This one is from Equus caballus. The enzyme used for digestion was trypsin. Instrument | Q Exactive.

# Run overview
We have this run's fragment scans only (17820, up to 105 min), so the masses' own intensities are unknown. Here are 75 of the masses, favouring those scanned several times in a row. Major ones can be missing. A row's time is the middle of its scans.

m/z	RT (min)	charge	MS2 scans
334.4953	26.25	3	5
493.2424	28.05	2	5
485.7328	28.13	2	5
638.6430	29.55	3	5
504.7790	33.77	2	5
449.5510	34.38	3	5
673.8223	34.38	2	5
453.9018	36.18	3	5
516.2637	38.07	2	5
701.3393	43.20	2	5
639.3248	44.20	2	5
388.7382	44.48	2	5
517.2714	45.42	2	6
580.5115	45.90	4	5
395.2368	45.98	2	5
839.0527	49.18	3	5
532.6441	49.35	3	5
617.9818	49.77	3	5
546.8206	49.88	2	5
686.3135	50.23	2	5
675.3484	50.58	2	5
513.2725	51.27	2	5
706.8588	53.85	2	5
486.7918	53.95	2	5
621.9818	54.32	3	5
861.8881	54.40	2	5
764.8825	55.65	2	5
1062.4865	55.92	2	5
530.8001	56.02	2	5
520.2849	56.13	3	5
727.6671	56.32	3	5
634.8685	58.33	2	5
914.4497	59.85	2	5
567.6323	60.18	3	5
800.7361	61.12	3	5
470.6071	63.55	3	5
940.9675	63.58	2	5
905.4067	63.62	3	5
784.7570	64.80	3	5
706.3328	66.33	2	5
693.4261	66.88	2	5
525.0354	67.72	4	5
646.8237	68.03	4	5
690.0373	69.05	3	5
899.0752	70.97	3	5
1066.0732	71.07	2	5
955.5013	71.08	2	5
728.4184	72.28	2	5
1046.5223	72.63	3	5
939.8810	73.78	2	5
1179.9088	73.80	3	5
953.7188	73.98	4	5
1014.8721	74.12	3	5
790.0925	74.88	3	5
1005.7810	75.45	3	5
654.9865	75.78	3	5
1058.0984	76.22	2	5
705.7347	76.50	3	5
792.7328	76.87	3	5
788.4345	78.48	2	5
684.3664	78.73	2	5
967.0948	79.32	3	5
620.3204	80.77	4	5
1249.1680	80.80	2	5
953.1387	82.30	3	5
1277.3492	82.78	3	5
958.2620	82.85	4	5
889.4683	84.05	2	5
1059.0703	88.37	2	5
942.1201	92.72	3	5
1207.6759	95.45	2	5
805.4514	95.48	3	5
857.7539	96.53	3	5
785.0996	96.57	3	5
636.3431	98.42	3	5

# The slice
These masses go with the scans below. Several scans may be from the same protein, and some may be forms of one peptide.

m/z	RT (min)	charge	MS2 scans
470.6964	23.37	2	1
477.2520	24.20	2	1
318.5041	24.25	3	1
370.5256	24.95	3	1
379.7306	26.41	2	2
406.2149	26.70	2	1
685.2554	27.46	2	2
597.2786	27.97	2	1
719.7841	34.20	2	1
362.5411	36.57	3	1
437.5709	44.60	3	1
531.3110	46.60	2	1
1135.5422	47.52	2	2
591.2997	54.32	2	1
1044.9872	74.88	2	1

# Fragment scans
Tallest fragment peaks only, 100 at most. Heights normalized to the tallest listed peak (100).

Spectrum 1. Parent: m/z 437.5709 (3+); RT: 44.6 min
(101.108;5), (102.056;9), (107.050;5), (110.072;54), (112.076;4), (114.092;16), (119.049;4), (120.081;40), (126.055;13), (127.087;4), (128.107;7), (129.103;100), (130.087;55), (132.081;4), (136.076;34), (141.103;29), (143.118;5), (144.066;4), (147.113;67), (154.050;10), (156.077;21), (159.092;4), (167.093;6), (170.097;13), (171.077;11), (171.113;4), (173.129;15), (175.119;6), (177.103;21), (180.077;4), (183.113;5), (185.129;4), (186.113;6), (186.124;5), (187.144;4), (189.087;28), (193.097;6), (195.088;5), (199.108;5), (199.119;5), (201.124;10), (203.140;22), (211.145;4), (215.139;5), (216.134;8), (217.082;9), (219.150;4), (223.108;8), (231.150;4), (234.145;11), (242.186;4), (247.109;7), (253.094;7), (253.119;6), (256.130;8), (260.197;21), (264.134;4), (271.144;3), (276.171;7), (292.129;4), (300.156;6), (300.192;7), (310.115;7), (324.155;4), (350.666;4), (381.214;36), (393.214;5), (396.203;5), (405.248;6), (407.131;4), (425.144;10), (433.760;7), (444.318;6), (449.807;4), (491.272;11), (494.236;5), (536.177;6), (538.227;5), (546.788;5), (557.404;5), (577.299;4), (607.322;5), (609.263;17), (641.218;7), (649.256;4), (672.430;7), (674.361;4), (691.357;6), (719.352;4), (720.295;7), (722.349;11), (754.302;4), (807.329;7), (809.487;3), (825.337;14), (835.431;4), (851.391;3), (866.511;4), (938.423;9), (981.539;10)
Top candidate: ISEN[Deamidated]GHDIALIK [almost certain, 99%]
Ion assignments: y1-H2O at 129.103 | y1 at 147.113 | y1-NH3 at 130.087 | Imm-H at 110.072 | y2 at 260.197 | a2 at 173.129 | y9++ at 491.272 | b2 at 201.124 | int N[Deamidated]GHD at 425.144 | y9 at 981.539 | b9 at 938.423 | Imm-E at 102.056 | y8++ at 433.760 | int N[Deamidated]GH at 310.115 | y6 at 672.430 | int DIA at 300.156 | y4 at 444.318 | y7++ at 405.248 | y5 at 557.404 | Imm-K at 101.108 | y10-H2O++ at 546.788 | b2-H2O at 183.113 | y8 at 866.511 | y3++ at 187.144 | y2-H2O at 242.186 | b7 at 754.302 | y7 at 809.487

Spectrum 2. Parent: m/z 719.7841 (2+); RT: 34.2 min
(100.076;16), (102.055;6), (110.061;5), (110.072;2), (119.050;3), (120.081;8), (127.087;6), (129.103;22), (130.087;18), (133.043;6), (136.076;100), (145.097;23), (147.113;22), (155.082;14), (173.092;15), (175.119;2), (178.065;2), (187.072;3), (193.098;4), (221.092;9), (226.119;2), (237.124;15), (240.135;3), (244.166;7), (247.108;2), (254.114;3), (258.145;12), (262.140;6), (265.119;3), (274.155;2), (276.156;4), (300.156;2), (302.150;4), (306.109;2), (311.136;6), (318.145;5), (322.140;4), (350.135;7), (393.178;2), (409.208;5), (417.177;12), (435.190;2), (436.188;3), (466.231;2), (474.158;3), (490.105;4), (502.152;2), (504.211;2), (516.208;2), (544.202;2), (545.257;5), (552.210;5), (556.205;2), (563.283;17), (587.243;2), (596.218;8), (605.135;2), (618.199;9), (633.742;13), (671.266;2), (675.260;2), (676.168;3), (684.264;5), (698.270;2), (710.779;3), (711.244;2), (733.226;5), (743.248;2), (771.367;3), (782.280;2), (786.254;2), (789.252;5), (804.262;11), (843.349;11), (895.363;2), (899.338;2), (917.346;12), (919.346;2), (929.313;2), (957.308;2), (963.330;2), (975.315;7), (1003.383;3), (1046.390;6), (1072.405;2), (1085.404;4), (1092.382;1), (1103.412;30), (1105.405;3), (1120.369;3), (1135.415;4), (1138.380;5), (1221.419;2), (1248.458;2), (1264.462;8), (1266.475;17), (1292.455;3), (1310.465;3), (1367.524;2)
Top candidate: ATYGELADC[Carbamidomethyl]C[Carbamidomethyl]EK, carrying a sodium ion in place of a proton (+21.982 Da) at an undetermined site [highly likely, 90%]
Ion assignments: Imm-Y at 136.076 | y9 at 1103.412 | a2 at 145.097 | y1-H2O at 129.103 | y1 at 147.113 | y1-NH3 at 130.087 | y10 at 1266.475 | int TY-CO at 237.124 | b2 at 173.092 | b2-H2O at 155.082 | y10++ at 633.742 | y2-H2O at 258.145 | b8 at 843.349 | int YG at 221.092 | a11 at 1264.462 | y4 at 596.218 | Imm-E at 102.055 | Imm-C(cam) at 133.043 | y8 at 1046.390 | b3-H2O at 318.145 | y9++ at 552.210 | y11++ at 684.264 | int YG-CO at 193.098 | int TYG at 322.140 | y2 at 276.156 | y9-H2O at 1085.404 | y3 at 436.188 | int TY at 265.119 | parent-H2O++ at 710.779 | b11 at 1292.455 | int AD at 187.072 | b9 at 1003.383 | b4 at 393.178 | y10-H2O at 1248.458 | int LAD at 300.156 | y7 at 895.363 | y6 at 782.280 | y5 at 711.244 | b5 at 544.202 | int TY-H2O at 247.108 | y11 at 1367.524 | y11-H2O++ at 675.260 | a5 at 516.208

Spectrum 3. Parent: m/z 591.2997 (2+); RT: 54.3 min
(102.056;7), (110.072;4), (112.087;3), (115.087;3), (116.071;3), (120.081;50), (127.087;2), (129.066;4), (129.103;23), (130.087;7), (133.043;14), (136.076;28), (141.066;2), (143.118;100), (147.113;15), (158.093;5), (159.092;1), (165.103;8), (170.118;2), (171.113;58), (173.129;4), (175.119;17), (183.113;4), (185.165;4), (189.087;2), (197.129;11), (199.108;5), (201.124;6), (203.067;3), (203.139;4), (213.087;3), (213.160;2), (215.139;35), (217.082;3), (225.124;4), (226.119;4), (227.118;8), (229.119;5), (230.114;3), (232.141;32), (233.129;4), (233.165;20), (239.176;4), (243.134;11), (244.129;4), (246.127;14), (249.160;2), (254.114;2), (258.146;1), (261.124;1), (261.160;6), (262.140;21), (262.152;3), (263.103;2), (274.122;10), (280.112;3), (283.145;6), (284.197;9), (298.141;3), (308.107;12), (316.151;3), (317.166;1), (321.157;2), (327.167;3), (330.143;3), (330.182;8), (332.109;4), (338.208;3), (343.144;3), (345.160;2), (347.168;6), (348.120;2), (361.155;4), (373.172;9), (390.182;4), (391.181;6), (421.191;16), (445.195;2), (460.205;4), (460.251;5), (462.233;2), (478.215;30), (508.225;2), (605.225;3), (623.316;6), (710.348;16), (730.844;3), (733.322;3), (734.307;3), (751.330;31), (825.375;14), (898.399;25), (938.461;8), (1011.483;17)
Top candidate: AVLFC[Carbamidomethyl]LSEDK [almost certain, 99%]
Ion assignments: a2 at 143.118 | b2 at 171.113 | Imm-F at 120.081 | y6 at 751.330 | y4 at 478.215 | y7 at 898.399 | y1-H2O at 129.103 | y2 at 262.140 | int LF-CO at 233.165 | y8 at 1011.483 | int LFC[Carbamidomethyl] at 421.191 | y1 at 147.113 | Imm-C(cam) at 133.043 | int C[Carbamidomethyl]L-CO at 246.127 | int FC[Carbamidomethyl] at 308.107 | int C[Carbamidomethyl]L at 274.122 | y3-H2O at 373.172 | b3 at 284.197 | Imm-E at 102.056 | y1-NH3 at 130.087 | int LF at 261.160 | y3 at 391.181 | int LS at 201.124 | int VL-CO at 185.165 | int C[Carbamidomethyl]LS at 361.155 | int LS-H2O at 183.113 | int LS-CO at 173.129 | y4-H2O at 460.205 | y2-H2O at 244.129 | int SED at 332.109 | int SE at 217.082 | y6-H2O at 733.322 | int C[Carbamidomethyl]LS-H2O at 343.144 | y6-NH3 at 734.307 | int FC[Carbamidomethyl]-CO at 280.112 | int LSED at 445.195 | int SE-CO at 189.087 | int FC[Carbamidomethyl]LS at 508.225 | int VL at 213.160
Likely also present: ELLDSYIDGR (2+), giving y1 at 175.119 | y2 at 232.141 | b2 at 243.134 | y3 at 347.168 | y4 at 460.251 | y5 at 623.316 | y6 at 710.348 | y7 at 825.375 | y8 at 938.461

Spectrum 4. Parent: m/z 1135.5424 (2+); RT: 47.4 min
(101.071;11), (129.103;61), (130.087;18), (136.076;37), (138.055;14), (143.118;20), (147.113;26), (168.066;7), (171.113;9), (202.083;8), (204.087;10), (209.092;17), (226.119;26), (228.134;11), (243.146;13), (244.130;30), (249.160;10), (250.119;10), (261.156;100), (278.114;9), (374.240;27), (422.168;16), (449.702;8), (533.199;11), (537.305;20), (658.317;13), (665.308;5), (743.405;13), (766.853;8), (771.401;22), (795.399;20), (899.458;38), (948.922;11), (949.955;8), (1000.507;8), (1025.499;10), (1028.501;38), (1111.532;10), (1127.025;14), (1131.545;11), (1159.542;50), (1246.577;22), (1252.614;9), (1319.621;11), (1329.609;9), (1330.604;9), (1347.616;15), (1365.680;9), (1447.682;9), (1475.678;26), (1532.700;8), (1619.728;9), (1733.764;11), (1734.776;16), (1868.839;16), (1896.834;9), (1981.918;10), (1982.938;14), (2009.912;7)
Top candidate: AVSDRELQEMSTQGSNYINK [almost certain, 99%]
Ion assignments: y2 at 261.156 | y1-H2O at 129.103 | b10 at 1159.542 | b8 at 899.458 | b9 at 1028.501 | Imm-Y at 136.076 | y2-NH3 at 244.130 | y3 at 374.240 | y1 at 147.113 | b13 at 1475.678 | b7 at 771.401 | b11 at 1246.577 | a2 at 143.118 | y7 at 795.399 | y4 at 537.305 | y1-NH3 at 130.087 | int GSNY at 422.168 | a17 at 1868.839 | b16 M+1 at 1734.776 | b12 at 1347.616 | parent-NH3++ at 1127.025 | a18 M+1 at 1982.938 | y2-H2O at 243.146 | b6 at 658.317 | a7 at 743.405 | b17++ at 948.922 | a12 at 1319.621 | a10 at 1131.545 | Imm-Q at 101.071 | b16 at 1733.764 | int IN at 228.134 | a18 at 1981.918 | int NY-CO at 250.119 | y10 at 1111.532 | b17 at 1896.834 | int NY at 278.114 | b15 at 1619.728 | b2 at 171.113 | b12-NH3 at 1330.604 | b12-H2O at 1329.609 | a13 at 1447.682 | int SN at 202.083 | b14 at 1532.700 | b14++ at 766.853 | a9 at 1000.507 | b18 at 2009.912 | b12-H2O++ at 665.308

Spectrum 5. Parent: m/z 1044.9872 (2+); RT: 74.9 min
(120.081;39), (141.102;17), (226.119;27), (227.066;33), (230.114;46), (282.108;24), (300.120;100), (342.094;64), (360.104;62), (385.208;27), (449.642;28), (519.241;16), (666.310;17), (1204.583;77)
Top candidate: EDDLPSDLPALAADFAE[Carbamidomethyl]DK [less likely, 20%]; EDDLPSDLPALAADFAED[Carbamidomethyl]K [less likely, 15%]; none of these [more likely than not, 65%]
The fragments leave the site open.
Ion assignments (best match): int PSD at 300.120 | y11 at 1204.583 | b3-H2O at 342.094 | b3 at 360.104 | Imm-F at 120.081 | b2-H2O at 227.066 | int PSD-H2O at 282.108 | y5 at 666.310 | y4 at 519.241

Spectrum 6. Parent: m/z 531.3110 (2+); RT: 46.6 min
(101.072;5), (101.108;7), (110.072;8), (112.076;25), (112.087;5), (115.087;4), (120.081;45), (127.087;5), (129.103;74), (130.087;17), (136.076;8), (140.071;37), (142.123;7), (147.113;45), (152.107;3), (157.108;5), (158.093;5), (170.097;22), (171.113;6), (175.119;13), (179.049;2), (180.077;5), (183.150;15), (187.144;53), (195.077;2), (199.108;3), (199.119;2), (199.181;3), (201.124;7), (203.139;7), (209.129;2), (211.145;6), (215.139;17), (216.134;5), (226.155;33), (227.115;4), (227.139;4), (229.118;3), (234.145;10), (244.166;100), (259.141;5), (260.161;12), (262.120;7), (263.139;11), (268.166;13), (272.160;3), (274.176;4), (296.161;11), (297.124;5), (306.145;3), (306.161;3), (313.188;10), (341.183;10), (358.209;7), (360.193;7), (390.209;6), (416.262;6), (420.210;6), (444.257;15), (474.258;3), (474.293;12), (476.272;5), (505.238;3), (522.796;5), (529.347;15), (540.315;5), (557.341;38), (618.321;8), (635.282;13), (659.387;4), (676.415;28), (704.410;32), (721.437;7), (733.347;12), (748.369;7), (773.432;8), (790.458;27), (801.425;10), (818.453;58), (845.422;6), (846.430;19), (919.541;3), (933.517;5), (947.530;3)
Top candidate: RSSLLFNPK [almost certain, 99%]
Ion assignments: y2 at 244.166 | y1-H2O at 129.103 | b7 at 818.453 | y1 at 147.113 | Imm-F at 120.081 | b5 at 557.341 | y2-H2O at 226.155 | b6 at 704.410 | a6 at 676.415 | a7 at 790.458 | y1-NH3 at 130.087 | b4 at 444.257 | a5 at 529.347 | b7-NH3 at 801.425 | y3-NH3 at 341.183 | Imm-K at 101.108 | y3 at 358.209 | a4 at 416.262 | Imm-R-NH3 at 112.087 | parent-NH3++ at 522.796 | b5-NH3 at 540.315 | y2-NH3 at 227.139 | b2-NH3 at 227.115
Likely also present: TLLDIDNTR (2+), giving y1 at 175.119 | b2 at 215.139 | y3 at 390.209 | y4 at 505.238 | y5 at 618.321 | y6 at 733.347 | y7 at 846.430

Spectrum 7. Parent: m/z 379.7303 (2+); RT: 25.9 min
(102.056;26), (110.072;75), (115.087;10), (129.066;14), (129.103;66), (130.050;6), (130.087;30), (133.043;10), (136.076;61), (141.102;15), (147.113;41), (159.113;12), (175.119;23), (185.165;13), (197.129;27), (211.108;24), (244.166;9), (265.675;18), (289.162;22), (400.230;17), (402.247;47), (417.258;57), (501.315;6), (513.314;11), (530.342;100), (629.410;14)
Top candidate: EVKLGGR [almost certain, 99%]
Ion assignments: y5 at 530.342 | y4 at 402.247 | a1 at 102.056 | b2-H2O at 211.108 | y1 at 175.119 | y3 at 289.162 | y5++ at 265.675 | y6 at 629.410 | y5-NH3 at 513.314

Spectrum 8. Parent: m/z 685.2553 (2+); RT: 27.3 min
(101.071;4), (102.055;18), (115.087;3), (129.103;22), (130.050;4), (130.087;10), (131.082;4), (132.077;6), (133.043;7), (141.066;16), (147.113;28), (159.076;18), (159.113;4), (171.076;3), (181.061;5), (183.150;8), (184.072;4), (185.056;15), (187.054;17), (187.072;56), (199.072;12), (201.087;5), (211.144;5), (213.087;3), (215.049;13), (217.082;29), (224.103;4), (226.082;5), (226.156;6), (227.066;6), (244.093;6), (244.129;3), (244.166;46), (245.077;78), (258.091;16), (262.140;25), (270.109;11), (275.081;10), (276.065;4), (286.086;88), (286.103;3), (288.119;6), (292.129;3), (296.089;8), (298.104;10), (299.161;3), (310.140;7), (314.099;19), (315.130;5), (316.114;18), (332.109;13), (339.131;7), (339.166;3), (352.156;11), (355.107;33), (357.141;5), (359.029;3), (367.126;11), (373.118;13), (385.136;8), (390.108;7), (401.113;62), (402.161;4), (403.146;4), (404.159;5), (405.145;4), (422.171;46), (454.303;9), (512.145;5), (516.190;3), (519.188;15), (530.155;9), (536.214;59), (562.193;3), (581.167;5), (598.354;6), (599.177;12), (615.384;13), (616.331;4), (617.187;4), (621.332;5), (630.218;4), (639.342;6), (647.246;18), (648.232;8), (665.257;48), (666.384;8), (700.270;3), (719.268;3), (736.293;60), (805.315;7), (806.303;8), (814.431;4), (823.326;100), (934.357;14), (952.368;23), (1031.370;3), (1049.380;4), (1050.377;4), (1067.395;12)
Top candidate: C[Carbamidomethyl]AADESAENC[Carbamidomethyl]DK [almost certain, 99%]
Ion assignments: y7 at 823.326 | y6 at 736.293 | y4 at 536.214 | y5 at 665.257 | y3 at 422.171 | y1 at 147.113 | y2 at 262.140 | y8 at 952.368 | y1-H2O at 129.103 | int DES-H2O at 314.099 | int ADE at 316.114 | y5-H2O at 647.246 | Imm-E at 102.055 | y4-NH3 at 519.188 | y8-H2O at 934.357 | int DES at 332.109 | y9 at 1067.395 | int ESA-H2O at 270.109 | int ADE-H2O at 298.104 | y1-NH3 at 130.087 | y7-NH3 at 806.303 | y5-NH3 at 648.232 | int NC[Carbamidomethyl]D at 390.108 | a1 at 133.043 | y7-H2O at 805.315 | int ESA at 288.119 | y3-H2O at 404.159 | int AEN at 315.130 | int ADES at 403.146 | y3-NH3 at 405.145 | y9-NH3 at 1050.377 | int SAEN at 402.161 | y9-H2O at 1049.380 | y2-H2O at 244.129 | y6-NH3 at 719.268

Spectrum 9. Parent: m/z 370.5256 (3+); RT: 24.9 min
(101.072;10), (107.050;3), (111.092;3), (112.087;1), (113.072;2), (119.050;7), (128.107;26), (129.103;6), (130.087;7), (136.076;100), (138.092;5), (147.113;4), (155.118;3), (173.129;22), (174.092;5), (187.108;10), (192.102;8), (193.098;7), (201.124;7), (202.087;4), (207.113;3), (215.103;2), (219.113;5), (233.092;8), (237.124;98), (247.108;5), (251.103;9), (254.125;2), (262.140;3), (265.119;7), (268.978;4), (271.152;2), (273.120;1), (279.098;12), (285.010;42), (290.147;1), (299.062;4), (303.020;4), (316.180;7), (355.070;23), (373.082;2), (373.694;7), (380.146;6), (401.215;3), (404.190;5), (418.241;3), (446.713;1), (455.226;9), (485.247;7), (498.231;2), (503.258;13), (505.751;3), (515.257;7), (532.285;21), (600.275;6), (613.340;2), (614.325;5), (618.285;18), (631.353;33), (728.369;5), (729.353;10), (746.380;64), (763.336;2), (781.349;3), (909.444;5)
Top candidate: VTYDVNRDK [highly likely, 90%]
Ion assignments: Imm-Y at 136.076 | int TY-CO at 237.124 | y6 at 746.380 | y5 at 631.353 | a2 at 173.129 | y4 at 532.285 | int YD at 279.098 | int DV-CO at 187.108 | y6-NH3 at 729.353 | int YD-CO at 251.103 | y7++ at 455.226 | y5++ at 316.180 | y6++ at 373.694 | int TY at 265.119 | b2 at 201.124 | int DVNR at 485.247 | y1-NH3 at 130.087 | y4-NH3 at 515.257 | int TYD at 380.146 | y1-H2O at 129.103 | y6-H2O at 728.369 | y7 at 909.444 | y5-NH3 at 614.325 | int TY-H2O at 247.108 | y1 at 147.113 | y8++ at 505.751 | y3 at 418.241 | y2 at 262.140 | y3-NH3 at 401.215 | int NR at 271.152 | int DV at 215.103 | y5-H2O at 613.340 | Imm-R-NH3 at 112.087 | y7-NH3++ at 446.713

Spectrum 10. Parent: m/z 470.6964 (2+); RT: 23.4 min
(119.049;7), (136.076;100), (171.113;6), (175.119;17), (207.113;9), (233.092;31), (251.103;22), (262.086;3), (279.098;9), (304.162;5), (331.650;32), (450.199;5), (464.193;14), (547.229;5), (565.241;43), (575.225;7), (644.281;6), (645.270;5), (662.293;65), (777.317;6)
Top candidate: YDPTC[Carbamidomethyl]ER [almost certain, 99%]
Ion assignments: Imm-Y at 136.076 | y5 at 662.293 | y4 at 565.241 | y5++ at 331.650 | a2 at 251.103 | y1 at 175.119 | y3 at 464.193 | b2 at 279.098 | y5-H2O at 644.281 | y6 at 777.317 | y5-NH3 at 645.270 | y2 at 304.162 | y4-H2O at 547.229 | int TC[Carbamidomethyl] at 262.086

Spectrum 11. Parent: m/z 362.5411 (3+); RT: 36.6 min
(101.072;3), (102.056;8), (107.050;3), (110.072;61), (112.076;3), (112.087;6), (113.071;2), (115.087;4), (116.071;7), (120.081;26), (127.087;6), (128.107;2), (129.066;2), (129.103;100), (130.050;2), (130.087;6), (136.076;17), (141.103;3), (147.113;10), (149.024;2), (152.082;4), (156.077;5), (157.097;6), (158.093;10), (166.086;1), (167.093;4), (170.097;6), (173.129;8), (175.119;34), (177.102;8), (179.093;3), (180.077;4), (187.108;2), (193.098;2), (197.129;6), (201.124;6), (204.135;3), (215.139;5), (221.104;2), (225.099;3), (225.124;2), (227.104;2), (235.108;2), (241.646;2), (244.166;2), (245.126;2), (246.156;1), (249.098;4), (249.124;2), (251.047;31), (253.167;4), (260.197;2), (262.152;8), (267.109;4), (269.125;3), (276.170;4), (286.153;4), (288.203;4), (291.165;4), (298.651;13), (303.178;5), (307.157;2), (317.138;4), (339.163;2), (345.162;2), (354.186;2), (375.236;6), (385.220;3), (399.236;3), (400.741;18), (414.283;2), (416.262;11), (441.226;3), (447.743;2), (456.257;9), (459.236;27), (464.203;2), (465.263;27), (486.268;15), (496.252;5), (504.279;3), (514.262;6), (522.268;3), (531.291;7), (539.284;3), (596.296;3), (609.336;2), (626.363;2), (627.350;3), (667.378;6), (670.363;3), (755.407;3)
Top candidate: GVELRDIQR [almost certain, 99%]
Ion assignments: a2 at 129.103 | y1 at 175.119 | y7++ at 465.263 | y6++ at 400.741 | y3 at 416.262 | y1-NH3 at 158.093 | Imm-E at 102.056 | y4 at 531.291 | Imm-R-NH3 at 112.087 | y4-NH3 at 514.262 | b2 at 157.097 | y2 at 303.178 | y2-NH3 at 286.153 | Imm-Q at 101.072 | y3-NH3 at 399.236 | int LRD at 385.220 | b8-NH3++ at 447.743

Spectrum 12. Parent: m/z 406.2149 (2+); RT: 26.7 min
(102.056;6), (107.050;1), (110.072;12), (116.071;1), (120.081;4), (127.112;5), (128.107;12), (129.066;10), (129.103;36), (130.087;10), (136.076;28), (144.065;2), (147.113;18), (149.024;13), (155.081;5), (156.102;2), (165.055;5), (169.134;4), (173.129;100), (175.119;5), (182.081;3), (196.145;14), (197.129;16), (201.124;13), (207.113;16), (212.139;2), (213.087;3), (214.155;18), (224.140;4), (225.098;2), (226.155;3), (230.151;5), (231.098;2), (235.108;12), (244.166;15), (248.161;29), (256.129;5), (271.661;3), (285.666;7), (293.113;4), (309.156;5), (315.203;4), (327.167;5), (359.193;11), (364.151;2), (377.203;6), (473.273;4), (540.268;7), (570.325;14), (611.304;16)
Top candidate: SLAYETK [almost certain, 99%]
Ion assignments: a2 at 173.129 | y1-H2O at 129.103 | y2 at 248.161 | Imm-Y at 136.076 | y1 at 147.113 | int AY-CO at 207.113 | y5 at 611.304 | a3 at 244.166 | b2 at 201.124 | int AY at 235.108 | y3-H2O at 359.193 | y1-NH3 at 130.087 | y4 at 540.268 | Imm-E at 102.056 | y3 at 377.203 | y2-H2O at 230.151 | int YE at 293.113 | int ET-H2O at 213.087 | int ET at 231.098 | int AYE at 364.151

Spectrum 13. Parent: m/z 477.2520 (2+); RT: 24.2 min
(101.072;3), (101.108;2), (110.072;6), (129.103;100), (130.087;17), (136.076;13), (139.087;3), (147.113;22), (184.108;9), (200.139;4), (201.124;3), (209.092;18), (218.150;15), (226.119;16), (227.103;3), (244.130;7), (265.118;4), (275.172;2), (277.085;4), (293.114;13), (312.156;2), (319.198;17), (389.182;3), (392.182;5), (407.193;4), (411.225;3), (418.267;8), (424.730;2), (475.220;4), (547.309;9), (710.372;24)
Top candidate: DKYEVTAK [almost certain, 99%]
Ion assignments: y1-H2O at 129.103 | y6 at 710.372 | y1 at 147.113 | y1-NH3 at 130.087 | y3 at 319.198 | b2-H2O at 226.119 | y2 at 218.150 | int YE at 293.114 | Imm-Y at 136.076 | y5 at 547.309 | y4 at 418.267 | b2 at 244.130 | int YEV at 392.182 | int YE-CO at 265.118 | b3 at 407.193 | y2-H2O at 200.139 | y2-NH3 at 201.124 | b3-H2O at 389.182 | b2-NH3 at 227.103 | y7-NH3++ at 411.225 | Imm-K at 101.108

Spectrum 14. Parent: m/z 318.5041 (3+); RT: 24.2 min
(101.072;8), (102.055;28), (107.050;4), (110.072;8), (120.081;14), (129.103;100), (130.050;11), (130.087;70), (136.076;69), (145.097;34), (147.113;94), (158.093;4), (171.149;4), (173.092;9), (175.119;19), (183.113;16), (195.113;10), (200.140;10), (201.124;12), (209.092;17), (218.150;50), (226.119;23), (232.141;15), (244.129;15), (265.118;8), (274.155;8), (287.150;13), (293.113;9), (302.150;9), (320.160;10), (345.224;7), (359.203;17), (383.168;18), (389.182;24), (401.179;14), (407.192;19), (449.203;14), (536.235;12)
The same neutral mass as scan 13, in a different charge state and at about the same time. The peaks in common include that scan's b2, b3, y1 and y2.
Top candidate: DKYEVTAK [almost certain, 99%]
Ion assignments: y1-H2O at 129.103 | y1 at 147.113 | y1-NH3 at 130.087 | Imm-Y at 136.076 | y2 at 218.150 | int TA-CO at 145.097 | Imm-E at 102.055 | b3-H2O at 389.182 | b2-H2O at 226.119 | b3 at 407.192 | b2 at 244.129 | b4 at 536.235 | y2-NH3 at 201.124 | y2-H2O at 200.140 | int TA at 173.092 | int YE at 293.113 | y5++ at 274.155 | int YE-CO at 265.118

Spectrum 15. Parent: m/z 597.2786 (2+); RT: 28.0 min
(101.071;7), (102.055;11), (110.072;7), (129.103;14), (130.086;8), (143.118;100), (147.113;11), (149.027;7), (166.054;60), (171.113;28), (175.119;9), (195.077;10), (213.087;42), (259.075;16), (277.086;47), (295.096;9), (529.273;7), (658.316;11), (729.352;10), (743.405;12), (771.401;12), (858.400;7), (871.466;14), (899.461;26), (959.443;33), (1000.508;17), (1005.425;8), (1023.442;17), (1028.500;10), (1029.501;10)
Relative to scan 4, this peptide measures about 1076.53 Da lighter. Shared peaks include that scan's b2, b6, b7, b8 and b9.
Top candidate: AVSDRELQEM[Oxidation] [almost certain, 99%]
Ion assignments: a2 at 143.118 | y1 at 166.054 | y2-H2O at 277.086 | y8-CH4SO at 959.443 | b2 at 171.113 | b8 at 899.461 | a9 at 1000.508 | y8 at 1023.442 | a8 at 871.466 | a7 at 743.405 | b7 at 771.401 | Imm-E at 102.055 | b6 at 658.316 | b9 M+1 at 1029.501 | b9 at 1028.500 | y2 at 295.096 | y8-H2O at 1005.425 | b5 at 529.273 | Imm-Q at 101.071

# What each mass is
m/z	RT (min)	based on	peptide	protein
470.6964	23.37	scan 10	YDPTC[Carbamidomethyl]ER	C8A
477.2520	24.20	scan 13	DKYEVTAK	C9
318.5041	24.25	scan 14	DKYEVTAK	C9
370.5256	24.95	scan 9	VTYDVNRDK	ITIH1
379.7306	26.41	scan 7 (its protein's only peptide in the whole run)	EVKLGGR	B4GALT1 (rests on one peptide)
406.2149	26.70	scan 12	SLAYETK	C9
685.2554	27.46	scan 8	C[Carbamidomethyl]AADESAENC[Carbamidomethyl]DK	ALB
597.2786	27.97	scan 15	AVSDRELQEM[Oxidation]	CLU
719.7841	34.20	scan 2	ATYGELADC[Carbamidomethyl]C[Carbamidomethyl]EK, carrying a sodium ion in place of a proton (+21.982 Da) at an undetermined site	ALB
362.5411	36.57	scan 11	GVELRDIQR	C9
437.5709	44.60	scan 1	ISEN[Deamidated]GHDIALIK	KLKB1
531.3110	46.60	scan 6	RSSLLFNPK	CLU
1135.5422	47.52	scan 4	AVSDRELQEMSTQGSNYINK	CLU
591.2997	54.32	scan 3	AVLFC[Carbamidomethyl]LSEDK	CFL1
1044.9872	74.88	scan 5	EDDLPSDLPALAADFAE[Carbamidomethyl]DK (only a guess)	ALB, if the peptide is right

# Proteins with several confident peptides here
- Scans 2 and 8: 2 peptides of Albumin (ALB, P35747). These scans cover residues 77-88 and 106-117 of its 607 residues. Scan 5 may belong here too.
- Scans 4, 6 and 15: 3 peptides of Clusterin (CLU, Q29482). These scans cover residues 24-43 and 214-222 of its 449 residues.
- Scans 11, 12, 13 and 14: 3 peptides of Complement component C9 (C9, P48770). These scans cover residues 201-207, 371-379 and 391-398 of its 547 residues.